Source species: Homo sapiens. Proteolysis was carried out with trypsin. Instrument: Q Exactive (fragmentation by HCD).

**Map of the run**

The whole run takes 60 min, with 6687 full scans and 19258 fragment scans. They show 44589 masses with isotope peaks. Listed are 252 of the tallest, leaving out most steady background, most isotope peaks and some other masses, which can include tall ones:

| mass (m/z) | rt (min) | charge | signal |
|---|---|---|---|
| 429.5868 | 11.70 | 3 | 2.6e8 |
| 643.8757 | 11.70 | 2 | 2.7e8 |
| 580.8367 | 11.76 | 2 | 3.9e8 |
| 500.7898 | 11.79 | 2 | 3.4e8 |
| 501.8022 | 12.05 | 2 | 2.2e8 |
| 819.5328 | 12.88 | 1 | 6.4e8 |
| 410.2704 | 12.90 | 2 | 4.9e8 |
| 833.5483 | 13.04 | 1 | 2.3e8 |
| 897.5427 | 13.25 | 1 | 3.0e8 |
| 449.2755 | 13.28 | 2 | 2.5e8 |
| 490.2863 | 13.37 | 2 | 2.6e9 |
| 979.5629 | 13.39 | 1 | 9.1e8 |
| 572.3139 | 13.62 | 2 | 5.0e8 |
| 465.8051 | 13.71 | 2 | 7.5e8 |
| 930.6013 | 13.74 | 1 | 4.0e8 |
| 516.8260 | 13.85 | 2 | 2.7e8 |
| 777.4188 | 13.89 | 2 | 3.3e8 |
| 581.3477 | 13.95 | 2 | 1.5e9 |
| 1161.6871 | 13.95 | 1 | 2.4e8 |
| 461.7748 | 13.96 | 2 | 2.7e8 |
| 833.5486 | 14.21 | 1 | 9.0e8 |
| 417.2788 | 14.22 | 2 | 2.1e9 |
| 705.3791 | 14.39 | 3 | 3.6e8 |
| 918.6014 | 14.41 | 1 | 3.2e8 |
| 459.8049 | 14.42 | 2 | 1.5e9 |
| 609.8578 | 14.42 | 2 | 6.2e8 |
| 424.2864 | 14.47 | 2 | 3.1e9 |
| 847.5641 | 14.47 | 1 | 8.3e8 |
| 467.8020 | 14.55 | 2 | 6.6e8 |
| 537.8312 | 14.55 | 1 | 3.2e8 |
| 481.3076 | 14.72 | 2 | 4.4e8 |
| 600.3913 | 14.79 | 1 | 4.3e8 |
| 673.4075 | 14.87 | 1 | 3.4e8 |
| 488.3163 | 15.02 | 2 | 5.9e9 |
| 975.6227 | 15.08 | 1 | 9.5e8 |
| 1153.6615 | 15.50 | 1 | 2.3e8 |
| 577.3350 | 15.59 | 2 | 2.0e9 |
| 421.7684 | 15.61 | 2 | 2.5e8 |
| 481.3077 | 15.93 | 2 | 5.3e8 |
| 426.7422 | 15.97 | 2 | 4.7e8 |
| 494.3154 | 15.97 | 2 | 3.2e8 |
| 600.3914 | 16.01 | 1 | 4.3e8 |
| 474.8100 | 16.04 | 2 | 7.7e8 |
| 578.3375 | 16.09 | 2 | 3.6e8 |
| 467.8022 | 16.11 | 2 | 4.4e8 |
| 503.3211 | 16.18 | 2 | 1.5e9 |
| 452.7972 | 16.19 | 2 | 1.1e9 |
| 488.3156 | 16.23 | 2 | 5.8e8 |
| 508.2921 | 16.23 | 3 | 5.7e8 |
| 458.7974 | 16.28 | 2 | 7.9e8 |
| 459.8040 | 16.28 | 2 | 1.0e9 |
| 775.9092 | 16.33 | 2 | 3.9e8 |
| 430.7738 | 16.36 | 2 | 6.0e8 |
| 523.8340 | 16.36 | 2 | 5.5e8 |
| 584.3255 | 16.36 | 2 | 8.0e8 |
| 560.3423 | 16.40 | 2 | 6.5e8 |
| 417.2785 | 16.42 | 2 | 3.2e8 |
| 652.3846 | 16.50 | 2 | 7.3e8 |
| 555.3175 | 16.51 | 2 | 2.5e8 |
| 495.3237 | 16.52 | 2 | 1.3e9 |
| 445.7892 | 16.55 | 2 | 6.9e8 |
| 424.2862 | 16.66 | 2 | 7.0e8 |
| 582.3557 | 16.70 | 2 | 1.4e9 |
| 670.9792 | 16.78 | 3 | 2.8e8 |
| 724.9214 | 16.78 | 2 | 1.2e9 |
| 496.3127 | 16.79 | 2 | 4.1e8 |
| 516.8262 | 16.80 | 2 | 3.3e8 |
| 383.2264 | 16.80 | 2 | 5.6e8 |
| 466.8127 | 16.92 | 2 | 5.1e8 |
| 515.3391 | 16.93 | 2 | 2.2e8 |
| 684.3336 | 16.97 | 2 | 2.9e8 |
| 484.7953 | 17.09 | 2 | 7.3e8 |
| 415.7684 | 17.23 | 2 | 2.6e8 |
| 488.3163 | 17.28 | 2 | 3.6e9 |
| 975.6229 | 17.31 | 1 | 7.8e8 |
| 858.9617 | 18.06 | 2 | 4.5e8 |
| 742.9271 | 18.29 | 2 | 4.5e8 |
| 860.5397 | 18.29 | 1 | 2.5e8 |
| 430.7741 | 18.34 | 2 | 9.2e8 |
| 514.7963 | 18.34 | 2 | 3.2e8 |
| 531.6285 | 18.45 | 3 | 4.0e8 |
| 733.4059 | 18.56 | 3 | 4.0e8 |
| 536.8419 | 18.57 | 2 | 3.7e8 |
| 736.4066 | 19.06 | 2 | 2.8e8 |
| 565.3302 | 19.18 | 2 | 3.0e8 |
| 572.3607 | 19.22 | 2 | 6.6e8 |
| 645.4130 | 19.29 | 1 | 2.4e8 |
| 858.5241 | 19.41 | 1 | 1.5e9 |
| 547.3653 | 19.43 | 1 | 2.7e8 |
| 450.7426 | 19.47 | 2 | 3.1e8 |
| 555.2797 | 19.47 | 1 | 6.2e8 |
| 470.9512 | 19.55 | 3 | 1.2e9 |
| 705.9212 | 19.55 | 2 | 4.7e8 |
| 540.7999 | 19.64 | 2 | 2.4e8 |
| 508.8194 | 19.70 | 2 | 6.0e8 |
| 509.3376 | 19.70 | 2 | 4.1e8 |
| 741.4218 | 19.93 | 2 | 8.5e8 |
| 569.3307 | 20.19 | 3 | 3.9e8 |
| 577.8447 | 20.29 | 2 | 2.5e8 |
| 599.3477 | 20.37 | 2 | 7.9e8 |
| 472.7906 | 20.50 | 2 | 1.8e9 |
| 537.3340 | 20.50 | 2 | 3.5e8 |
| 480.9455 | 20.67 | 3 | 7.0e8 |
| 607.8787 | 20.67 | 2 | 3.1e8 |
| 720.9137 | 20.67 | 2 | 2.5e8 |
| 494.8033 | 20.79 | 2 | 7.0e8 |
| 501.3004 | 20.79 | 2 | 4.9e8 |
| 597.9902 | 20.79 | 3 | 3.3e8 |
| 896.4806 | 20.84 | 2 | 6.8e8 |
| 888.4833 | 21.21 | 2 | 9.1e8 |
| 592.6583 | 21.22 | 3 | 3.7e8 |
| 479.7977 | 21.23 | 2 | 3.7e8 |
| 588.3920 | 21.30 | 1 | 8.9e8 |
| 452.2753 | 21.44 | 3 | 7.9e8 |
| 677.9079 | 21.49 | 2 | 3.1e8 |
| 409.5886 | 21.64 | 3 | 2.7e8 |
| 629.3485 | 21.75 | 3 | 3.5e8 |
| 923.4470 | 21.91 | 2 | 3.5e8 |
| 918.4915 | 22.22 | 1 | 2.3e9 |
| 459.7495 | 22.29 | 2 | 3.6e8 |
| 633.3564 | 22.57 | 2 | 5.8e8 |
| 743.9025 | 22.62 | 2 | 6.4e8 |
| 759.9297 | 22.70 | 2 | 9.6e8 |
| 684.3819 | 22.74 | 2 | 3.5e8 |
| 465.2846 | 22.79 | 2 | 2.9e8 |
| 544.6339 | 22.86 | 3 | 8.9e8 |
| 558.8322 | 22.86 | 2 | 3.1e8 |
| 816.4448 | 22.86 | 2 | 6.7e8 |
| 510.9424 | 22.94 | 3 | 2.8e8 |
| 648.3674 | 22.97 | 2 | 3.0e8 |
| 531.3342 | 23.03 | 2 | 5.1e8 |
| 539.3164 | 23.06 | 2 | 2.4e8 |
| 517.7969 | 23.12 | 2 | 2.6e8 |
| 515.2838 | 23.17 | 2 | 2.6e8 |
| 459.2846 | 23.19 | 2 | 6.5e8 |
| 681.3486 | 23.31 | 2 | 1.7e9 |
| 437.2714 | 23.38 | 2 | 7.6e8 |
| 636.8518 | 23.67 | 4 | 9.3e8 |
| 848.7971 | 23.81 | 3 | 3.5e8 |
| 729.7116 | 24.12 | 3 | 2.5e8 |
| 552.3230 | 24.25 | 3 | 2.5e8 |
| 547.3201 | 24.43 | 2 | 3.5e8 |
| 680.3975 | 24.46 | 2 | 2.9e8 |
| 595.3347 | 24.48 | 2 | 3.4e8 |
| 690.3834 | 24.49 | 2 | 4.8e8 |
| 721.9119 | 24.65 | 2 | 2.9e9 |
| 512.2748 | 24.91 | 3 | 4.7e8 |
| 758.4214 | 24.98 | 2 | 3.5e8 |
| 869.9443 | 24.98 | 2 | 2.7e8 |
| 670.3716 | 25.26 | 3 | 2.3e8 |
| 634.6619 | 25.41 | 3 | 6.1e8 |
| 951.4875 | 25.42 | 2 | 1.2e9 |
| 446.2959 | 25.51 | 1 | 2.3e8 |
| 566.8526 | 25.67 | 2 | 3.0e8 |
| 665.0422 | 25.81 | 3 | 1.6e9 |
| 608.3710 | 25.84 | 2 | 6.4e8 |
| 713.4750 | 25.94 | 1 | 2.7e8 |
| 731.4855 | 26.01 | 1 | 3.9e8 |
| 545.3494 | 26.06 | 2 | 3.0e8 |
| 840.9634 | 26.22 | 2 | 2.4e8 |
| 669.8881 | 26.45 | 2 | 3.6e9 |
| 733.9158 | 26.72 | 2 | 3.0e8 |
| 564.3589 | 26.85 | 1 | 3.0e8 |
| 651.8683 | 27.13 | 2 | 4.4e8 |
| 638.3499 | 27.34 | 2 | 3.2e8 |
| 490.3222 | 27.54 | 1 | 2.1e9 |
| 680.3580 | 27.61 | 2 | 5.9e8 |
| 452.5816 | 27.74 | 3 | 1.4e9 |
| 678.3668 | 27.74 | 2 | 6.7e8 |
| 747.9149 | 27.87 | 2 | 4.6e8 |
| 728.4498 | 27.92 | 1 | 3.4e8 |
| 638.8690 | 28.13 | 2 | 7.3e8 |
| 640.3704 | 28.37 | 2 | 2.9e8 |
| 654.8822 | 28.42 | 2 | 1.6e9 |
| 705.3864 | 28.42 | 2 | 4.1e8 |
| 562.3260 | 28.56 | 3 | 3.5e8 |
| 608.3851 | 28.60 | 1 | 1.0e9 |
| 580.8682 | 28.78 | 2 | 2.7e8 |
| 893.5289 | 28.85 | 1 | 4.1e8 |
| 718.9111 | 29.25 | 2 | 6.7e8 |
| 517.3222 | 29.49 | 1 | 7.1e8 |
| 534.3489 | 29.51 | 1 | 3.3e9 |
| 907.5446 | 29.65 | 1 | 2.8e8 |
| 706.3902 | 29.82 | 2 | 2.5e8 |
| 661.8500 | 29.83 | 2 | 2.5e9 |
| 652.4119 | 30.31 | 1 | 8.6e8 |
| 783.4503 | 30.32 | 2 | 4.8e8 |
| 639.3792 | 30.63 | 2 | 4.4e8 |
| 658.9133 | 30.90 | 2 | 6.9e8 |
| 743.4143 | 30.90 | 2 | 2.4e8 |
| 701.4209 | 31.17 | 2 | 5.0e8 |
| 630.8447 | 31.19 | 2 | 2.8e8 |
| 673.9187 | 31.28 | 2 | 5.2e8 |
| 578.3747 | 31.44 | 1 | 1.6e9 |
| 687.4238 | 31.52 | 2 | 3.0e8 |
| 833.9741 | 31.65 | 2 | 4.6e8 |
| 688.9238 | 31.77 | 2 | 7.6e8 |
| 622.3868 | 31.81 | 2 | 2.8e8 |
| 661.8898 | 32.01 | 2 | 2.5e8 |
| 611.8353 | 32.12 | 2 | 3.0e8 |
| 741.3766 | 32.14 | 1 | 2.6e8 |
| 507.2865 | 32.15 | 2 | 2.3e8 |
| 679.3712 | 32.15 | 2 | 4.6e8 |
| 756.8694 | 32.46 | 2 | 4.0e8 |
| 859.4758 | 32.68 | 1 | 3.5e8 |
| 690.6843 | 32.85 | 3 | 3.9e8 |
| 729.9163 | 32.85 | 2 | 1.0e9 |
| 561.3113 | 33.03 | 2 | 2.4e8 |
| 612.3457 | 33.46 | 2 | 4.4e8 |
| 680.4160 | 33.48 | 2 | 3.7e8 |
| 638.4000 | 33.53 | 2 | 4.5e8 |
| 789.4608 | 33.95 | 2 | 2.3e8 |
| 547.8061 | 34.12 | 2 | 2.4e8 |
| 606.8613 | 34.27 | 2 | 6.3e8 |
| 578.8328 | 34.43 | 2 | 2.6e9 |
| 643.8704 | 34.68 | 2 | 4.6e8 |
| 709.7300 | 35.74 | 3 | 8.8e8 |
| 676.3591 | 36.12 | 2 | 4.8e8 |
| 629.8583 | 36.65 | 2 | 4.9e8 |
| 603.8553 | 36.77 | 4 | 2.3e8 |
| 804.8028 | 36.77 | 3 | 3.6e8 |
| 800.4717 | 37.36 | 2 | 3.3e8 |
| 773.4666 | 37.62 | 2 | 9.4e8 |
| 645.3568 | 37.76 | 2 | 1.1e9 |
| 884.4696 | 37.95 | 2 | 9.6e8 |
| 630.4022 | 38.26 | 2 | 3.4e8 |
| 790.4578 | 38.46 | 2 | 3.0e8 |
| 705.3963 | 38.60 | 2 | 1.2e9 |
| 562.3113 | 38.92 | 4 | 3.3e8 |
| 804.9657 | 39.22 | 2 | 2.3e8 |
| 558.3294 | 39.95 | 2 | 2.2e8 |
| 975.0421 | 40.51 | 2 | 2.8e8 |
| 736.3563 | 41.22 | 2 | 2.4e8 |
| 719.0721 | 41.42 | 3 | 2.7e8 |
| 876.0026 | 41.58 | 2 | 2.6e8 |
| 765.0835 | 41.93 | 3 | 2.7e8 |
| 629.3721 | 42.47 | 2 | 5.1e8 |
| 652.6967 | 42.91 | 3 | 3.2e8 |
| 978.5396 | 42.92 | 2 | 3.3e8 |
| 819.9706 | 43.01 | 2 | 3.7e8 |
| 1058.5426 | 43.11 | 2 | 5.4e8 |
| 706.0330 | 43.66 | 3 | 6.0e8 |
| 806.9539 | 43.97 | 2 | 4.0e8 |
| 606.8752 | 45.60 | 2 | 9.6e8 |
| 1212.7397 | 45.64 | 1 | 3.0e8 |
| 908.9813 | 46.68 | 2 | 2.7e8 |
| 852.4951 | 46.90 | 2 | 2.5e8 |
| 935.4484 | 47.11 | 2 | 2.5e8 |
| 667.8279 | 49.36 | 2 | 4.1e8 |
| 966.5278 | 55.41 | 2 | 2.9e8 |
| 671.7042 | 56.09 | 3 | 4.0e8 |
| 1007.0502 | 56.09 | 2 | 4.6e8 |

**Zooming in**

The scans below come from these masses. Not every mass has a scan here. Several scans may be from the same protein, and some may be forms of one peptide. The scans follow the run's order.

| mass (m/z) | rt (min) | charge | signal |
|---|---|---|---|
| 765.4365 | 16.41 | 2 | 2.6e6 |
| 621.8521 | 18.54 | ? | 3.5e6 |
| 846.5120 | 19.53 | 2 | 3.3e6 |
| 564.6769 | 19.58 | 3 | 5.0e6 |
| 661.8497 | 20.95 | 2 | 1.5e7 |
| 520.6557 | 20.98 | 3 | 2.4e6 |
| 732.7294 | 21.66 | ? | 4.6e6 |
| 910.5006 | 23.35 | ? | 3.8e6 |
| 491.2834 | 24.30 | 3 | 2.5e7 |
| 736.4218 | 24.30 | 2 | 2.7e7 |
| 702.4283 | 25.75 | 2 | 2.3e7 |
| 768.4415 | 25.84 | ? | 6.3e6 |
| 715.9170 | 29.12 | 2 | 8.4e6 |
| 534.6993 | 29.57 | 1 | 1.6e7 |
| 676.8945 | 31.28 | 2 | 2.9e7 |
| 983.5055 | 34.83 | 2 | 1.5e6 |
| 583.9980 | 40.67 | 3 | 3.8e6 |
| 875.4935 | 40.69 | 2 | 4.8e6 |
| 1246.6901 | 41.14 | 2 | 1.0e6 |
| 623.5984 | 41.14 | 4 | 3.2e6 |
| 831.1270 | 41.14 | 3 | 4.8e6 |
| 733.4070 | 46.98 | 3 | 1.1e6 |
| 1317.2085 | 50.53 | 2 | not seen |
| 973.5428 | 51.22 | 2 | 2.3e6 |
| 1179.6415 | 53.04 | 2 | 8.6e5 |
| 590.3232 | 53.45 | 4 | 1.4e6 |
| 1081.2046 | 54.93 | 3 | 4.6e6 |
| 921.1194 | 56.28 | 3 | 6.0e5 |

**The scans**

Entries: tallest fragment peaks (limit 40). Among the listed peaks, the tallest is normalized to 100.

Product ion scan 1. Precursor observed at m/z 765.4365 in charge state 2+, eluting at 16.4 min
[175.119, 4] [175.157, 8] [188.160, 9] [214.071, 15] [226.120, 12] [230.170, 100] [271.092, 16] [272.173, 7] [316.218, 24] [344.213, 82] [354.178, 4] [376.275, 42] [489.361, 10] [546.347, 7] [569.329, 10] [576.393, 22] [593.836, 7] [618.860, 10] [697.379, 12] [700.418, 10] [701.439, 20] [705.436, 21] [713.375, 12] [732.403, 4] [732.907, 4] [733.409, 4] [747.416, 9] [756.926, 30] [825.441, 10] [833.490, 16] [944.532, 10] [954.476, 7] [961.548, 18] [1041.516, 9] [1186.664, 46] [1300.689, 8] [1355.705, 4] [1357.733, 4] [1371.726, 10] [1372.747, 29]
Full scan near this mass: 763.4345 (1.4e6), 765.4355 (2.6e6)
Assignment: (+229.16)-NPQQQESLK(+229.16) (near certain)
From: BAG family molecular chaperone regulator 2 (BAG2, O95816)
Peaks accounted for:
y1+ +K(+229.16) 376.275
y2+ +L 489.361
y3+ +S 576.393
y4+ +E 705.436
y5+ +Q 833.490
y6+ +Q 961.548
y8+ +PQ 1186.664
y8++ 593.836
b1+ +(+229.16)-N 344.213
b3+ +PQ 569.329
b4+ +Q 697.379
b5+ +Q 825.441
b6+ +E 954.476
b7+ +S 1041.516
y6-NH3+ 944.532
a1+ 316.218
prec-NH3++ 756.926
int. PQ 226.120
int. PQQ 354.178
intact tag 230.170

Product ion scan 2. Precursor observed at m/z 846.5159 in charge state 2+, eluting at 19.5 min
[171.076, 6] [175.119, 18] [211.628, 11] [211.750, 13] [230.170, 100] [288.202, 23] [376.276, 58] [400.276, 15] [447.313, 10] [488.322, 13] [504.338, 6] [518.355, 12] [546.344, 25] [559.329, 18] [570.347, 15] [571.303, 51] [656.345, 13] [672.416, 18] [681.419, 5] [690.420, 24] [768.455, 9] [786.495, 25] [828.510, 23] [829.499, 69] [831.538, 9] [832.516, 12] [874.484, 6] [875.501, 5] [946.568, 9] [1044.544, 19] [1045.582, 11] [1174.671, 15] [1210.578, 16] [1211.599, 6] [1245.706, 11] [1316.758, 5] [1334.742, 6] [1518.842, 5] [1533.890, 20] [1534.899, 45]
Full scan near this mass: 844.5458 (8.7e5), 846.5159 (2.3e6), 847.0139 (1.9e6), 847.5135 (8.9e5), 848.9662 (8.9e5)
Assignment: (+229.16)-TK(+229.16)EEVEAAK(+229.16) (very likely)
From: UBX domain-containing protein 4 (UBXN4, Q92575)
Peaks accounted for:
y1+ +K(+229.16) 376.276
y2+ +A 447.313
y3+ +A 518.355
y6+ +EVE 875.501
y8++ +K(+229.16)E 681.419
b4+ 946.568
b6+ +VE 1174.671
b7+ +A 1245.706
b8+ +A 1316.758
intact tag 230.170

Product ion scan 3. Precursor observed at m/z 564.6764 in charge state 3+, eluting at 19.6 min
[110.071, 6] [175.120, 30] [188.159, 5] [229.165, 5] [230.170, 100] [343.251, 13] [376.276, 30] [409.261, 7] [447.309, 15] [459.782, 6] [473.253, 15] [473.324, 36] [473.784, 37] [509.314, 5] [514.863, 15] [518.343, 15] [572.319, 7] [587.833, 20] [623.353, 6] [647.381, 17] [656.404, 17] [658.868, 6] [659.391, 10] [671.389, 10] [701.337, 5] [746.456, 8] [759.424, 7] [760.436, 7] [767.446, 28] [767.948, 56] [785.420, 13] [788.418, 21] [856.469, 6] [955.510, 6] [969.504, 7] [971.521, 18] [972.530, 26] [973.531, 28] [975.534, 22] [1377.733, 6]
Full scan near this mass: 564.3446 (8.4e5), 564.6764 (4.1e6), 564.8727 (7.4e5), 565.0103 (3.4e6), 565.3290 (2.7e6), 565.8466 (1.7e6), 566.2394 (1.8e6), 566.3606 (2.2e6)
Same neutral mass as scan 2, in a different charge state and at about the same time. Shared peaks include scan 2's y1+, y2+ and y3+.
Assignment: (+229.16)-TK(+229.16)EEVEAAK(+229.16) (near certain)
From: UBX domain-containing protein 4 (UBXN4, Q92575)
Peaks accounted for:
y1+ +K(+229.16) 376.276
y2+ +A 447.309
y3+ +A 518.343
y4+ +E 647.381
y5+ +V 746.456
b3++ +(+229.16)-TK(+229.16)E 409.261
b4++ +E 473.784
b6++ +VE 587.833
b7++ +A 623.353
b8++ +A 658.868

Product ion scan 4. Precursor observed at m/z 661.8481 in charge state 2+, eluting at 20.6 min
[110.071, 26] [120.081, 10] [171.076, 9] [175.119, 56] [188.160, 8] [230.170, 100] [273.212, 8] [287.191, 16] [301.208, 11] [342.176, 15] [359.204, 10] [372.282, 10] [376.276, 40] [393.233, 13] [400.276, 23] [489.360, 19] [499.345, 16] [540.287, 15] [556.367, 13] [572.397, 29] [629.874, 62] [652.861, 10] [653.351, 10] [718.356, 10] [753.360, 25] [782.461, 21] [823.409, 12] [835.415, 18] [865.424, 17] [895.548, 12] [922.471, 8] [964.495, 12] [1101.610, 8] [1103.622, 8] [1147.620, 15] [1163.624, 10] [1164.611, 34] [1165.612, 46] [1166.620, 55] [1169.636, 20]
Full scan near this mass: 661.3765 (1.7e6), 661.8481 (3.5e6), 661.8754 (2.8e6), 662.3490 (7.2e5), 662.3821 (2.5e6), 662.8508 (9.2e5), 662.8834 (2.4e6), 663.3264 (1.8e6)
Assignment: (+229.16)-GNETSFVPSR (near certain)
From: Myosin-11 (MYH11, P35749)
Peaks accounted for:
y1+ +R 175.119
y3+ +PS 359.204
y8+ 922.471
b1+ +(+229.16)-G 287.191
b5+ 718.356
b6+ +F 865.424
b7+ +V 964.495
y3-NH3+ 342.176
immonium F 120.081
intact tag 230.170

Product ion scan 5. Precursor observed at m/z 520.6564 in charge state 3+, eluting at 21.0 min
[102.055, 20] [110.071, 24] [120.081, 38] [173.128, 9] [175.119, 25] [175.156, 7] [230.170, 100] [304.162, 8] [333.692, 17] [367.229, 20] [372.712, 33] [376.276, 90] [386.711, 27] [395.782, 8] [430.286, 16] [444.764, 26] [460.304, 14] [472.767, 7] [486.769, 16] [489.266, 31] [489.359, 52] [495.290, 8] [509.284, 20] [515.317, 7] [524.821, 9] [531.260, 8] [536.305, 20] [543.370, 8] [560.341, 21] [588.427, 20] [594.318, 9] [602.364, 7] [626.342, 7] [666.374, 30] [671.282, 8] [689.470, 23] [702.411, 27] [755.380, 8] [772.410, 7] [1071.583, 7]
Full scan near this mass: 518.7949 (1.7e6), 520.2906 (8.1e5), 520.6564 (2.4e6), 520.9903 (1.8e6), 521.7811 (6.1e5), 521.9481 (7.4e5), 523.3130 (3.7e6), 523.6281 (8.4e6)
Assignment: (+229.16)-REQEVTVLK(+229.16) (near certain)
From: Myosin-11 (MYH11, P35749)
Peaks accounted for:
y1+ +K(+229.16) 376.276
y2+ +L 489.359
y3+ +V 588.427
y4+ +T 689.470
b2+ +(+229.16)-RE 515.317
b4+ +QE 772.410
b4++ 386.711
b6++ +VT 486.769
b7+ +V 1071.583
b7++ 536.305
b3-NH3+ 626.342
b4-NH3+ 755.380
immonium E 102.055
intact tag 230.170

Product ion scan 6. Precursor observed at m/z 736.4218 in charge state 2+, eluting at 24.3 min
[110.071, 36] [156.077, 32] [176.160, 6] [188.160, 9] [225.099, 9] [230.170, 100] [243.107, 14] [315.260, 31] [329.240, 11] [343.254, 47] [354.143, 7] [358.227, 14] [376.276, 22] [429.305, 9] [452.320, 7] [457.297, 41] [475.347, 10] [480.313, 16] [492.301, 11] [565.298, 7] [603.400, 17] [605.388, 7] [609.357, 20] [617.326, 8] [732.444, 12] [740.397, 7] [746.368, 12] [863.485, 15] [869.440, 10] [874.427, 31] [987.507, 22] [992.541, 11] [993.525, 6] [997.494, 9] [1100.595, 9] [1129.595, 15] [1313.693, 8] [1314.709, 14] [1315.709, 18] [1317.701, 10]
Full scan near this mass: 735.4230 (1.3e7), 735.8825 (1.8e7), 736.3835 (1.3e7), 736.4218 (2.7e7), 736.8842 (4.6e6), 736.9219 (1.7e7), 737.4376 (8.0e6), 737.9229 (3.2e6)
Assignment: (+229.16)-LHEMEGAVK(+229.16) (near certain)
From: Myosin-11 (MYH11, P35749)
Peaks accounted for:
y1+ +K(+229.16) 376.276
y2+ +V 475.347
y4+ +GA 603.400
y5+ +E 732.444
y6+ +M 863.485
y7+ +E 992.541
y8+ +H 1129.595
y8++ 565.298
b1+ +(+229.16)-L 343.254
b2+ +H 480.313
b3+ +E 609.357
b4+ +M 740.397
b5+ +E 869.440
b7+ +GA 997.494
a1+ 315.260
a2+ 452.320
immonium H 110.071
intact tag 230.170

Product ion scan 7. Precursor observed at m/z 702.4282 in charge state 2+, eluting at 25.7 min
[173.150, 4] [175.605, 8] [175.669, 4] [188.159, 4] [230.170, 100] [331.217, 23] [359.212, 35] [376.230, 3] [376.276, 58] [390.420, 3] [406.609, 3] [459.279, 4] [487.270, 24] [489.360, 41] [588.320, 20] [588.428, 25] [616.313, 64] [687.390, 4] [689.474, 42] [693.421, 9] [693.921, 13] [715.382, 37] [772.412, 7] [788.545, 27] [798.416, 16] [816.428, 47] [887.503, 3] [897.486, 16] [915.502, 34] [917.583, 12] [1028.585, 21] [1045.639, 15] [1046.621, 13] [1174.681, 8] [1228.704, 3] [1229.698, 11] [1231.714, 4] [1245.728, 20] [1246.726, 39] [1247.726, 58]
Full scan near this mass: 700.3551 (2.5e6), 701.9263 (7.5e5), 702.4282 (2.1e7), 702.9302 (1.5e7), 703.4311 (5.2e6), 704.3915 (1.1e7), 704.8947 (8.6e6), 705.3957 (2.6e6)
Compared with scan 5, this peptide measures about 156.11 Da lighter. Recurring here: that scan's y1+, y2+, y3+ and y4+. Shifted by that mass: that scan's b2+ to 359.212 (b1+ here), b4+ to 616.313 (b3+ here).
Assignment: (+229.16)-EQEVTVLK(+229.16) (near certain)
From: Myosin-11 (MYH11, P35749)
Peaks accounted for:
y1+ +K(+229.16) 376.276
y2+ +L 489.360
y3+ +V 588.428
y4+ +T 689.474
y5+ +V 788.545
y6+ +E 917.583
y7+ +Q 1045.639
b1+ +(+229.16)-E 359.212
b2+ +Q 487.270
b3+ +E 616.313
b4+ +V 715.382
b5+ +T 816.428
b6+ +V 915.502
b7+ +L 1028.585
b5-H2O+ 798.416
b6-H2O+ 897.486
a1+ 331.217
a2+ 459.279
a3+ 588.320
a4+ 687.390
a6+ 887.503
prec-H2O++ 693.421
prec-NH3++ 693.921
intact tag 230.170

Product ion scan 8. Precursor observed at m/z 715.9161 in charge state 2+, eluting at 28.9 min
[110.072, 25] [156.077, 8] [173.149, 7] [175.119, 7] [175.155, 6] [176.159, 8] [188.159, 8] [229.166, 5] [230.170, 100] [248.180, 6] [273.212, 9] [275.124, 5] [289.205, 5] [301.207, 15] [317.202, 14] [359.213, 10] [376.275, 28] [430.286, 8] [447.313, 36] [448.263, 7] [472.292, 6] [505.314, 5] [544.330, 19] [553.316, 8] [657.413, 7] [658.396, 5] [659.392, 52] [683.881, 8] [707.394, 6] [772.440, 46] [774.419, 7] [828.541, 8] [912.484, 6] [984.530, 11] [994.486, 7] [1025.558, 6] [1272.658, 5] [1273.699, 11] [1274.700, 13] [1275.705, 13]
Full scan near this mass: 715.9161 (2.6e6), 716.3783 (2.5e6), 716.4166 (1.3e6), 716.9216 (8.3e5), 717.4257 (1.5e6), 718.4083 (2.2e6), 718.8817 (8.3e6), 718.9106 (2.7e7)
Assignment: (+229.16)-SLNIDPDAK(+229.16) (near certain)
From: Endoplasmin (HSP90B1, P14625)
Peaks accounted for:
y1+ +K(+229.16) 376.275
y2+ +A 447.313
y4+ +PD 659.392
y5+ +D 774.419
b1+ +(+229.16)-S 317.202
b2+ +L 430.286
b3+ +N 544.330
b4+ +I 657.413
b5+ +D 772.440
a1+ 289.205
intact tag 230.170

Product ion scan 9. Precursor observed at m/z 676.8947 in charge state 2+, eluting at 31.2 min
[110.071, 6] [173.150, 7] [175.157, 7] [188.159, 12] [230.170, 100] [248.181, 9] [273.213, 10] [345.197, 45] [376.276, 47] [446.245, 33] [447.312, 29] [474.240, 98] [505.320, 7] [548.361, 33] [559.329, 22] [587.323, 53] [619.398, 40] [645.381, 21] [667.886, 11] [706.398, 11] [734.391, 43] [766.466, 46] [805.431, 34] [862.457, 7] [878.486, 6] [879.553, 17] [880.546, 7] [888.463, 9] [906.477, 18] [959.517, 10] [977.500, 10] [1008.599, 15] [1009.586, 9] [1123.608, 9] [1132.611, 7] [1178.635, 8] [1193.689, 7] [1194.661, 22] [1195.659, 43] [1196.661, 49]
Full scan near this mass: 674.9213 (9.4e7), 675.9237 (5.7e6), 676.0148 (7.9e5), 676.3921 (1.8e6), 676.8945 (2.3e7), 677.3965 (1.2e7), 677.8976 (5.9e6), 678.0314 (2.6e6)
Assignment: (+229.16)-DEIFATAK(+229.16) (near certain)
From: Myosin-11 (MYH11, P35749)
Peaks accounted for:
y1+ +K(+229.16) 376.276
y2+ +A 447.312
y3+ +T 548.361
y4+ +A 619.398
y5+ +F 766.466
y6+ +I 879.553
y7+ +E 1008.599
b1+ +(+229.16)-D 345.197
b2+ +E 474.240
b3+ +I 587.323
b4+ +F 734.391
b5+ +A 805.431
b6+ +T 906.477
b6-H2O+ 888.463
a2+ 446.245
a3+ 559.329
a4+ 706.398
a6+ 878.486
prec-H2O++ 667.886
intact tag 230.170

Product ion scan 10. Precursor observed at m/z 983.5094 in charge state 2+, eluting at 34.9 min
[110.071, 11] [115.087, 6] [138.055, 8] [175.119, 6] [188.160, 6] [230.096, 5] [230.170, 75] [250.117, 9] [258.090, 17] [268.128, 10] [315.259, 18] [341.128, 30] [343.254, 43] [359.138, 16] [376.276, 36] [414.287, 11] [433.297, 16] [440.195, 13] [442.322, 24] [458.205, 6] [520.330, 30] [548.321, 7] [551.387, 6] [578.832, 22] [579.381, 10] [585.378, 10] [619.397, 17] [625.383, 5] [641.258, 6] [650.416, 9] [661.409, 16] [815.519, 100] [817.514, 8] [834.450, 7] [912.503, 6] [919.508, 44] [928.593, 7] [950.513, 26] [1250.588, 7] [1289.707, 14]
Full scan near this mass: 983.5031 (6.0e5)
Assignment: (+229.16)-IVHAFDM(+15.99)EDLGDK(+229.16) with an M+2 precursor (very likely)
From: CDGSH iron-sulfur domain-containing protein 1 (CISD1, Q9NZ45)
Peaks accounted for:
y1+ +K(+229.16) 376.276
y3+ +GD 548.321
y4+ +L 661.409
b1+ +(+229.16)-I 343.254
b2+ +V 442.322
b3+ +H 579.381
b4+ +A 650.416
b6+ +FD 912.503
a1+ 315.259
a3+ 551.387
prec-CH4SO++ 950.513
immonium H 110.071
intact tag 230.170

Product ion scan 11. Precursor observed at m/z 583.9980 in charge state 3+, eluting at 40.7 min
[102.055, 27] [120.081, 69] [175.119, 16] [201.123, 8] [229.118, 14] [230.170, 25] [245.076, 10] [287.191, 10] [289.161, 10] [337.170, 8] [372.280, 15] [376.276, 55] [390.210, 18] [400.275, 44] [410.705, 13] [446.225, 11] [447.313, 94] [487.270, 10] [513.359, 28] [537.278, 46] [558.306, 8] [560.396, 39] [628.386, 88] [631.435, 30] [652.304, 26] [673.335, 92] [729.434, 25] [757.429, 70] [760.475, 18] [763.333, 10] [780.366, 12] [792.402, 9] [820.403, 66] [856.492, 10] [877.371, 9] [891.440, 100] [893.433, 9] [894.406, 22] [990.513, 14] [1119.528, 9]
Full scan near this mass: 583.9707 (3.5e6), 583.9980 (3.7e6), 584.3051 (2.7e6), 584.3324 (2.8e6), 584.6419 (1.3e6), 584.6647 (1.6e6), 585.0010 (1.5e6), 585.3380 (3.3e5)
Assignment: (+229.16)-EQADFAVEALAK(+229.16) (near certain)
From: Myosin-11 (MYH11, P35749) (or a close relative)
Peaks accounted for:
y1+ +K(+229.16) 376.276
y2+ +A 447.313
y3+ +L 560.396
y4+ +A 631.435
y5+ +E 760.475
b2+ +(+229.16)-EQ 487.270
b3+ +A 558.306
b4+ +D 673.335
b5+ +F 820.403
b6+ +A 891.440
b7+ +V 990.513
int. VE-CO 201.123
int. VE 229.118
immonium E 102.055
immonium F 120.081
intact tag 230.170
Apparently also in the isolation window: (+229.16)-GLIDEVNQDFTNR, 3+, precursor 583.97. Ions: y1+ 175.119, y2+ 289.161, y3+ 390.210, b2+ 400.275, b3+ 513.359, y4+ 537.278, b4+ 628.386, y5+ 652.304, b5+ 757.429, y6+ 780.366, b6+ 856.492, y7+ 894.406

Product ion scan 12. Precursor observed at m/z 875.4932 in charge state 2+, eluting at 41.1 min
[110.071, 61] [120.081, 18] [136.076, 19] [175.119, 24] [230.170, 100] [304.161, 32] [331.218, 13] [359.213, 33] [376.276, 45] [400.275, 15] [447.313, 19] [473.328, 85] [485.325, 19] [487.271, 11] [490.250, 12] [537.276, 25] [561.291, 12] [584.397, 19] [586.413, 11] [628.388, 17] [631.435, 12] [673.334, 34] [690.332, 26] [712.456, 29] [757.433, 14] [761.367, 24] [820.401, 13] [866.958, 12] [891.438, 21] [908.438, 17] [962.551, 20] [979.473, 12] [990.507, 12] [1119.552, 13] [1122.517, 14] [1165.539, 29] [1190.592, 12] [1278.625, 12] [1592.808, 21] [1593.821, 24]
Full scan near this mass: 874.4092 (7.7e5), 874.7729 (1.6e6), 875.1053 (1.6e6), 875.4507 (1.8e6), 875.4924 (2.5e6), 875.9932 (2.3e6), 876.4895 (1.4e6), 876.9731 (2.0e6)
Same neutral mass as scan 11, in a different charge state and at about the same time. Shared peaks include that scan's b2+, b4+, b5+, b6+, b7+, y1+, y2+ and y4+.
Assignment: (+229.16)-EQADFAVEALAK(+229.16) (near certain)
From: Myosin-11 (MYH11, P35749) (or a close relative)
Peaks accounted for:
y1+ +K(+229.16) 376.276
y2+ +A 447.313
y4+ +AL 631.435
b1+ +(+229.16)-E 359.213
b2+ +Q 487.271
b4+ +AD 673.334
b5+ +F 820.401
b6+ +A 891.438
b7+ +V 990.507
b8+ +E 1119.552
b9+ +A 1190.592
a1+ 331.218
immonium F 120.081
intact tag 230.170

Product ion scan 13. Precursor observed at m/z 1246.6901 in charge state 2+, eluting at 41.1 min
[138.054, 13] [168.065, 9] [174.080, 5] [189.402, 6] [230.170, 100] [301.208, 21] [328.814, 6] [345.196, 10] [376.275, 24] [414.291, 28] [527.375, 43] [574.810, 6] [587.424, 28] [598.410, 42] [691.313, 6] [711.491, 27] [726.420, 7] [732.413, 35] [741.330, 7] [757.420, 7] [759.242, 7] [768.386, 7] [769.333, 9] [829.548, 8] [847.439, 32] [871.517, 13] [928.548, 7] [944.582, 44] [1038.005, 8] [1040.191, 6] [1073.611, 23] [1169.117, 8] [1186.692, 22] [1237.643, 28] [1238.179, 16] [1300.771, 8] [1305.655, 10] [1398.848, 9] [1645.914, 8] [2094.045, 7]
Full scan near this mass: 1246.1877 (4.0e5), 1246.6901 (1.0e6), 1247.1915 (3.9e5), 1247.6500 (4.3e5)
Assignment: (+229.16)-K(+229.16)LEDEILVMDDQNNK(+229.16) with an M+1 precursor (near certain)
From: Myosin-11 (MYH11, P35749)
Peaks accounted for:
y1+ +K(+229.16) 376.275
y4+ +QNN 732.413
y5+ +D 847.439
y9+ 1305.655
b1+ +(+229.16)-K(+229.16) 587.424
b3+ +LE 829.548
b4+ +D 944.582
b5+ +E 1073.611
b6+ +I 1186.692
b8+ +LV 1398.848
intact tag 230.170

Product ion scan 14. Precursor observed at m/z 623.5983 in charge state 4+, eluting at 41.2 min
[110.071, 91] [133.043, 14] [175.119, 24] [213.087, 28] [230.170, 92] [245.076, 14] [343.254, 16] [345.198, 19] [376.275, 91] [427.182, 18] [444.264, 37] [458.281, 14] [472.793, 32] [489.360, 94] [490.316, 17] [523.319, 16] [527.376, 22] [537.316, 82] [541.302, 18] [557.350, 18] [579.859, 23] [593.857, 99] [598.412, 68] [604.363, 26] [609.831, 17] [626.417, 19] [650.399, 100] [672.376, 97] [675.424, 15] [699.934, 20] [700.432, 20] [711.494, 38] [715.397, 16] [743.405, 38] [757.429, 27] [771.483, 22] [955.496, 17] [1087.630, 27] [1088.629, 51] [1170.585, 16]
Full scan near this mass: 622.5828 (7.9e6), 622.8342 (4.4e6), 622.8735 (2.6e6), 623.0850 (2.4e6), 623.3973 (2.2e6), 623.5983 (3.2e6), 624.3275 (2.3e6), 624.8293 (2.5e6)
Assignment: (+229.16)-K(+229.16)LEDEILVMDDQNNK(+229.16) (near certain)
From: Myosin-11 (MYH11, P35749)
Peaks accounted for:
y1+ +K(+229.16) 376.275
y2+ +N 490.316
y3+ +N 604.363
b4++ 472.793
b5++ +E 537.316
b6++ +I 593.857
b7++ +L 650.399
b8++ +V 699.934
y4-NH3+ 715.397
intact tag 230.170
b8++ 13C 700.432

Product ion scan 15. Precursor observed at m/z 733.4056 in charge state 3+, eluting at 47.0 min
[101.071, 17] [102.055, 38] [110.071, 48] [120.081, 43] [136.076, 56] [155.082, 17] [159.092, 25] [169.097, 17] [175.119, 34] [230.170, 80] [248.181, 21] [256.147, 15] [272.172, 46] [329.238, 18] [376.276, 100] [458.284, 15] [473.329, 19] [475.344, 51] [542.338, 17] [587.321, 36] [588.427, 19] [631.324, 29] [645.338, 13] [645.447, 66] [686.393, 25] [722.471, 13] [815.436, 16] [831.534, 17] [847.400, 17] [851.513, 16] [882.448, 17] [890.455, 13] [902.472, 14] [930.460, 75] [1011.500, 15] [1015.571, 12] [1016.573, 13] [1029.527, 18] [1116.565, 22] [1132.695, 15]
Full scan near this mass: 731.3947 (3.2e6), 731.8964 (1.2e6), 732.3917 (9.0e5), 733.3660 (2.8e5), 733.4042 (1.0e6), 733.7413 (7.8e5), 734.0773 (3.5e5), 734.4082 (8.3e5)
Assignment: (+229.16)-VEEVEDVSPGPWGLVK(+229.16) (near certain)
From: Synemin (SYNM, O15061)
Peaks accounted for:
y1+ +K(+229.16) 376.276
y2+ +V 475.344
y3+ +L 588.427
y4+ +G 645.447
y5+ +W 831.534
b1+ +(+229.16)-V 329.238
b2+ +E 458.284
b3+ +E 587.321
b4+ +V 686.393
b5+ +E 815.436
b6+ +D 930.460
b7+ +V 1029.527
b8+ +S 1116.565
a6+ 902.472
int. PG 155.082
immonium E 102.055
immonium W 159.092
intact tag 230.170

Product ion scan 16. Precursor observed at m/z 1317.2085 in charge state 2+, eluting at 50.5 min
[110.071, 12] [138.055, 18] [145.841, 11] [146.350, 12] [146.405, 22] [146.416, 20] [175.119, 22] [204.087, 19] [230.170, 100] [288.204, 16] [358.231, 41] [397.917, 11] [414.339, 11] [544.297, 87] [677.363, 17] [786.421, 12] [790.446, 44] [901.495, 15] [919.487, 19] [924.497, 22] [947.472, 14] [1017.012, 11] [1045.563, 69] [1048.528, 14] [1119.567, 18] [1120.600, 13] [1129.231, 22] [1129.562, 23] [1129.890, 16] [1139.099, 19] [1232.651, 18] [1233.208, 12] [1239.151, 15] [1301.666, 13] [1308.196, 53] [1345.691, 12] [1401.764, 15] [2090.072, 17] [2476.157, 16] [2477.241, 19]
Assignment: (+229.16)-QADLEK(+229.16)EELAEELASSLSGR (near certain)
From: Myosin-11 (MYH11, P35749)
Peaks accounted for:
y1+ +R 175.119
y7+ 677.363
y8+ +L 790.446
y9+ +E 919.487
y10+ +E 1048.528
y11+ +A 1119.567
y12+ +L 1232.651
y15++ +K(+229.16)EE 924.497
y17++ +LE 1045.563
b1+ +(+229.16)-Q 358.231
b3+ +AD 544.297
b5+ +LE 786.421
b8+ +K(+229.16)EE 1401.764
prec-H2O++ 1308.196
intact tag 230.170

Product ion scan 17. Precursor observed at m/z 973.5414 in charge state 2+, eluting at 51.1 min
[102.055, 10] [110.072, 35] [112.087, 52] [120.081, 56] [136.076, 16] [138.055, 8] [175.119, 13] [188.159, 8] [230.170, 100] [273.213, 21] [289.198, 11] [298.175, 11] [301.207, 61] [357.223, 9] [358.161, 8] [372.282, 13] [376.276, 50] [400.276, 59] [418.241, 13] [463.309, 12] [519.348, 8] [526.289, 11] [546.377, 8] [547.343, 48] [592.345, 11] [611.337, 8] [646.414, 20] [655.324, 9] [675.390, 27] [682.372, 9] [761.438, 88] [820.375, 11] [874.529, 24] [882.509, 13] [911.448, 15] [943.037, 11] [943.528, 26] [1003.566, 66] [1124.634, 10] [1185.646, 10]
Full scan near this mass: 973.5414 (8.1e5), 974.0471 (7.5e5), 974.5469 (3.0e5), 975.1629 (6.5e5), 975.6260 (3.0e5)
Assignment: (+229.16)-AVFVDLEPTVIDEIR with an M+1 precursor (likely)
From: Tubulin alpha-4A chain (TUBA4A, P68366), if the peptide is right
Peaks accounted for:
y1+ +R 175.119
b1+ +(+229.16)-A 301.207
b2+ +V 400.276
b3+ +F 547.343
b4+ +V 646.414
b5+ +D 761.438
b6+ +L 874.529
b7+ +E 1003.566
a1+ 273.213
a2+ 372.282
a3+ 519.348
int. PTV 298.175
int. DLE 358.161
int. PTVID 526.289
immonium E 102.055
immonium R-NH3 112.087
immonium F 120.081
intact tag 230.170

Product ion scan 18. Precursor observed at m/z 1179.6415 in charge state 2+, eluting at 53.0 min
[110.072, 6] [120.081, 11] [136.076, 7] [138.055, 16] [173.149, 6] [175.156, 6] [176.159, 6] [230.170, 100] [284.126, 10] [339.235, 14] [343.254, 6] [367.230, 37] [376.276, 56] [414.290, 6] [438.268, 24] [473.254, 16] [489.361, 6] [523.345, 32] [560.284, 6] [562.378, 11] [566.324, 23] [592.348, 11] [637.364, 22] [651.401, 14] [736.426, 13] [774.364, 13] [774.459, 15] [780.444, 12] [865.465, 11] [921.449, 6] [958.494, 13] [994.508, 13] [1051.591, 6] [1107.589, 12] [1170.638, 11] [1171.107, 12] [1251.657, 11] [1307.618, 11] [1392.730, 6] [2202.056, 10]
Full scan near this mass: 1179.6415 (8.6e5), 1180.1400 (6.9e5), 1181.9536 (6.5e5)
Assignment: (+229.16)-HAQAVEELTEQLEQFK(+229.16) (near certain)
From: Myosin-11 (MYH11, P35749)
Peaks accounted for:
y1+ +K(+229.16) 376.276
y2+ +F 523.345
y3+ +Q 651.401
y4+ +E 780.444
y8+ 1251.657
b1+ +(+229.16)-H 367.230
b2+ +A 438.268
b3+ +Q 566.324
b4+ +A 637.364
b5+ +V 736.426
b6+ +E 865.465
b7+ +E 994.508
b8+ +L 1107.589
a1+ 339.235
prec-H2O++ 1170.638
prec-NH3++ 1171.107
immonium H 110.072
immonium F 120.081
intact tag 230.170

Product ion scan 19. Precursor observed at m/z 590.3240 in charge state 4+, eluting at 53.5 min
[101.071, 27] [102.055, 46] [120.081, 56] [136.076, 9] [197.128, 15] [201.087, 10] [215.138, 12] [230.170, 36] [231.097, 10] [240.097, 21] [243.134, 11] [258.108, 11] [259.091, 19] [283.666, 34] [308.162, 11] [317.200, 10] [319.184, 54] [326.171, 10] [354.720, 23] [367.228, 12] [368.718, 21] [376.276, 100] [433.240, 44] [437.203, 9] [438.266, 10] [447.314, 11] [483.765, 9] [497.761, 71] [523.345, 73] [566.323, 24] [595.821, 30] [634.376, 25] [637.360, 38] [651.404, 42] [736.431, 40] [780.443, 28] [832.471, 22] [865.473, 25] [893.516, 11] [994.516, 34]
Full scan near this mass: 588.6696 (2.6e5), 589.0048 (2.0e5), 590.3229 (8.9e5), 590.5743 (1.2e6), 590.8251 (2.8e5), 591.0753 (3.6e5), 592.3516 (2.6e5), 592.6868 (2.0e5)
The same neutral mass as scan 18, in a different charge state and at about the same time. Shared peaks include scan 18's b4+, b5+, b6+, b7+, y1+, y2+, y3+ and y4+.
Assignment: (+229.16)-HAQAVEELTEQLEQFK(+229.16) (near certain)
From: Myosin-11 (MYH11, P35749)
Peaks accounted for:
y1+ +K(+229.16) 376.276
y2+ +F 523.345
y3+ +Q 651.404
y4+ +E 780.443
b1+ +(+229.16)-H 367.228
b2+ +A 438.266
b3+ +Q 566.323
b3++ 283.666
b4+ +A 637.360
b4++ 319.184
b5+ +V 736.431
b5++ 368.718
b6+ +E 865.473
b6++ 433.240
b7+ +E 994.516
b7++ 497.761
y3-NH3+ 634.376
b9-H2O++ 595.821
int. LT-H2O 197.128
int. LT 215.138
int. TE 231.097
int. EQ-H2O 240.097
int. EL 243.134
int. EQ 258.108
int. EE 259.091
immonium Q 101.071
immonium E 102.055
immonium F 120.081
intact tag 230.170

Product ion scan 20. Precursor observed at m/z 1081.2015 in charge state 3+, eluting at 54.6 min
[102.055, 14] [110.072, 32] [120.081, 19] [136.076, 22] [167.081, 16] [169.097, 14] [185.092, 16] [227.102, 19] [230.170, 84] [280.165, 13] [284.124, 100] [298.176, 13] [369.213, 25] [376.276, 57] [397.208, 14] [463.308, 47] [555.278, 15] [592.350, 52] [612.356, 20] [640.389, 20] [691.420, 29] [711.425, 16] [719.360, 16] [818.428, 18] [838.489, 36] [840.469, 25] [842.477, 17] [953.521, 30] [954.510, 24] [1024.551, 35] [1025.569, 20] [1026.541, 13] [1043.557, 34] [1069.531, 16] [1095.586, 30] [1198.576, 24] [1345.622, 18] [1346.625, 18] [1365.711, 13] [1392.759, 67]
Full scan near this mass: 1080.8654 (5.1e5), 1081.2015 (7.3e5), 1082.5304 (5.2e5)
Assignment: (+229.16)-ALLEGESNPEIVIWAEHVENM(+15.99)PSEFR (toss-up); or (+229.16)-FDRPPARRPFDPNDRC(+57.02)YEC(+57.02)GEK(+229.16) with an M+1 precursor (long shot)
From: Synemin (SYNM, O15061), if the peptide is right
Peaks accounted for (first sequence):
b6+ 842.477
b8+ +SN 1043.557
b8-NH3+ 1026.541
b11-NH3+ 1365.711
immonium E 102.055
immonium H 110.072
immonium F 120.081
intact tag 230.170

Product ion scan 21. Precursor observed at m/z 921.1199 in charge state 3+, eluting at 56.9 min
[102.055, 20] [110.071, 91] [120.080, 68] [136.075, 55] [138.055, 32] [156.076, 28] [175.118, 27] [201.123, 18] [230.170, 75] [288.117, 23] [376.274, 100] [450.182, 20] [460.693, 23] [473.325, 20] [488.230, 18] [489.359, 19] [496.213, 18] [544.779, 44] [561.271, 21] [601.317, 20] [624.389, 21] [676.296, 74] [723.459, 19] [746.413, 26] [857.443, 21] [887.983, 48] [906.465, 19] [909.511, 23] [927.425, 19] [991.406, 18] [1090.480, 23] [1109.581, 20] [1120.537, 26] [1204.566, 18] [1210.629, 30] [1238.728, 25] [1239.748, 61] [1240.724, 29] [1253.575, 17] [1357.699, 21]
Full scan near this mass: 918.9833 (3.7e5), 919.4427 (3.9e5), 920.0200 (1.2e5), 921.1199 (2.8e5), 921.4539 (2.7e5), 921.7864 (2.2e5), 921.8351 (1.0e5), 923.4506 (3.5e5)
Assignment: (+229.16)-ESDDPM(+15.99)AYIHFTAEGEVTFK(+229.16) (very likely)
From: Endoplasmin (HSP90B1, P14625)
Peaks accounted for:
y1+ +K(+229.16) 376.274
y3+ +TF 624.389
y4+ +V 723.459
y6+ +GE 909.511
y9+ +TAE 1210.629
y10+ +F 1357.699
b3+ +(+229.16)-ESD 561.271
b4+ +D 676.296
b7+ +PM(+15.99)A 991.406
b7-CH4SO+ 927.425
b8-CH4SO+ 1090.480
int. VT 201.123
immonium E 102.055
immonium H 110.071
immonium F 120.080
immonium Y 136.075
intact tag 230.170

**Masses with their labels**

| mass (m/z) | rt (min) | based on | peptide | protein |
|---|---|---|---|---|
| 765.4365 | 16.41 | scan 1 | (+229.16)-NPQQQESLK(+229.16) | BAG2 |
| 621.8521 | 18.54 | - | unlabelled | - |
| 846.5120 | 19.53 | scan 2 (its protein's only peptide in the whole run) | (+229.16)-TK(+229.16)EEVEAAK(+229.16) | UBXN4 (rests on one peptide) |
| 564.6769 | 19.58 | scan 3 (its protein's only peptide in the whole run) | (+229.16)-TK(+229.16)EEVEAAK(+229.16) | UBXN4 (rests on one peptide) |
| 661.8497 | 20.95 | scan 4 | (+229.16)-GNETSFVPSR | MYH11 |
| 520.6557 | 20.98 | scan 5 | (+229.16)-REQEVTVLK(+229.16) | MYH11 |
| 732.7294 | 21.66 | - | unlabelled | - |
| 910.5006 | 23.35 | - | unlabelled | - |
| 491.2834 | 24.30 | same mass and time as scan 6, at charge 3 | (+229.16)-LHEMEGAVK(+229.16) | MYH11 |
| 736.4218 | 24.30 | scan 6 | (+229.16)-LHEMEGAVK(+229.16) | MYH11 |
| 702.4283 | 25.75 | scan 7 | (+229.16)-EQEVTVLK(+229.16) | MYH11 |
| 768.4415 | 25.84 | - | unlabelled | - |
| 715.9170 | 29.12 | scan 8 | (+229.16)-SLNIDPDAK(+229.16) | HSP90B1 |
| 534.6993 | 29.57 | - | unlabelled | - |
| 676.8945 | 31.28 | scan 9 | (+229.16)-DEIFATAK(+229.16) | MYH11 |
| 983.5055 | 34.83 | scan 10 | (+229.16)-IVHAFDM(+15.99)EDLGDK(+229.16) with an M+2 precursor | CISD1 |
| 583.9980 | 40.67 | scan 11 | (+229.16)-EQADFAVEALAK(+229.16) | MYH11 (or a close relative) |
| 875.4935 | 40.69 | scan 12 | (+229.16)-EQADFAVEALAK(+229.16) | MYH11 (or a close relative) |
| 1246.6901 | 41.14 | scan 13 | (+229.16)-K(+229.16)LEDEILVMDDQNNK(+229.16) with an M+1 precursor | MYH11 |
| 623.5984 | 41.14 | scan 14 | (+229.16)-K(+229.16)LEDEILVMDDQNNK(+229.16) | MYH11 |
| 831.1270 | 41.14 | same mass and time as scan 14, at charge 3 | (+229.16)-K(+229.16)LEDEILVMDDQNNK(+229.16) | MYH11 |
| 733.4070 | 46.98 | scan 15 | (+229.16)-VEEVEDVSPGPWGLVK(+229.16) | SYNM |
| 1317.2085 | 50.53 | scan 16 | (+229.16)-QADLEK(+229.16)EELAEELASSLSGR | MYH11 |
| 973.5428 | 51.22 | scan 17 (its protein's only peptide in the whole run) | (+229.16)-AVFVDLEPTVIDEIR with an M+1 precursor (uncertain) | TUBA4A, if the peptide is right (rests on one peptide) |
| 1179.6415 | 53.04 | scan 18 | (+229.16)-HAQAVEELTEQLEQFK(+229.16) | MYH11 |
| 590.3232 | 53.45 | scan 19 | (+229.16)-HAQAVEELTEQLEQFK(+229.16) | MYH11 |
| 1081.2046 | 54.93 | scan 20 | (+229.16)-ALLEGESNPEIVIWAEHVENM(+15.99)PSEFR (uncertain) | SYNM, if the peptide is right |
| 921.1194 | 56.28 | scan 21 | (+229.16)-ESDDPM(+15.99)AYIHFTAEGEVTFK(+229.16) | HSP90B1 |

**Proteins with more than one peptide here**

- Scans 4, 5, 6, 7, 9, 11, 12, 13, 14, 16, 18 and 19: 9 peptides of Myosin-11 (MYH11, P35749). These scans cover residues 415-426, 982-996, 1172-1180, 1201-1216, 1669-1676, 1705-1724, 1801-1809 and 1931-1940 of its 1972 residues. 1 of the peptides could also come from a close relative.
- Scans 8 and 21: 2 peptides of Endoplasmin (HSP90B1, P14625). These scans cover residues 365-384 and 746-754 of its 803 residues.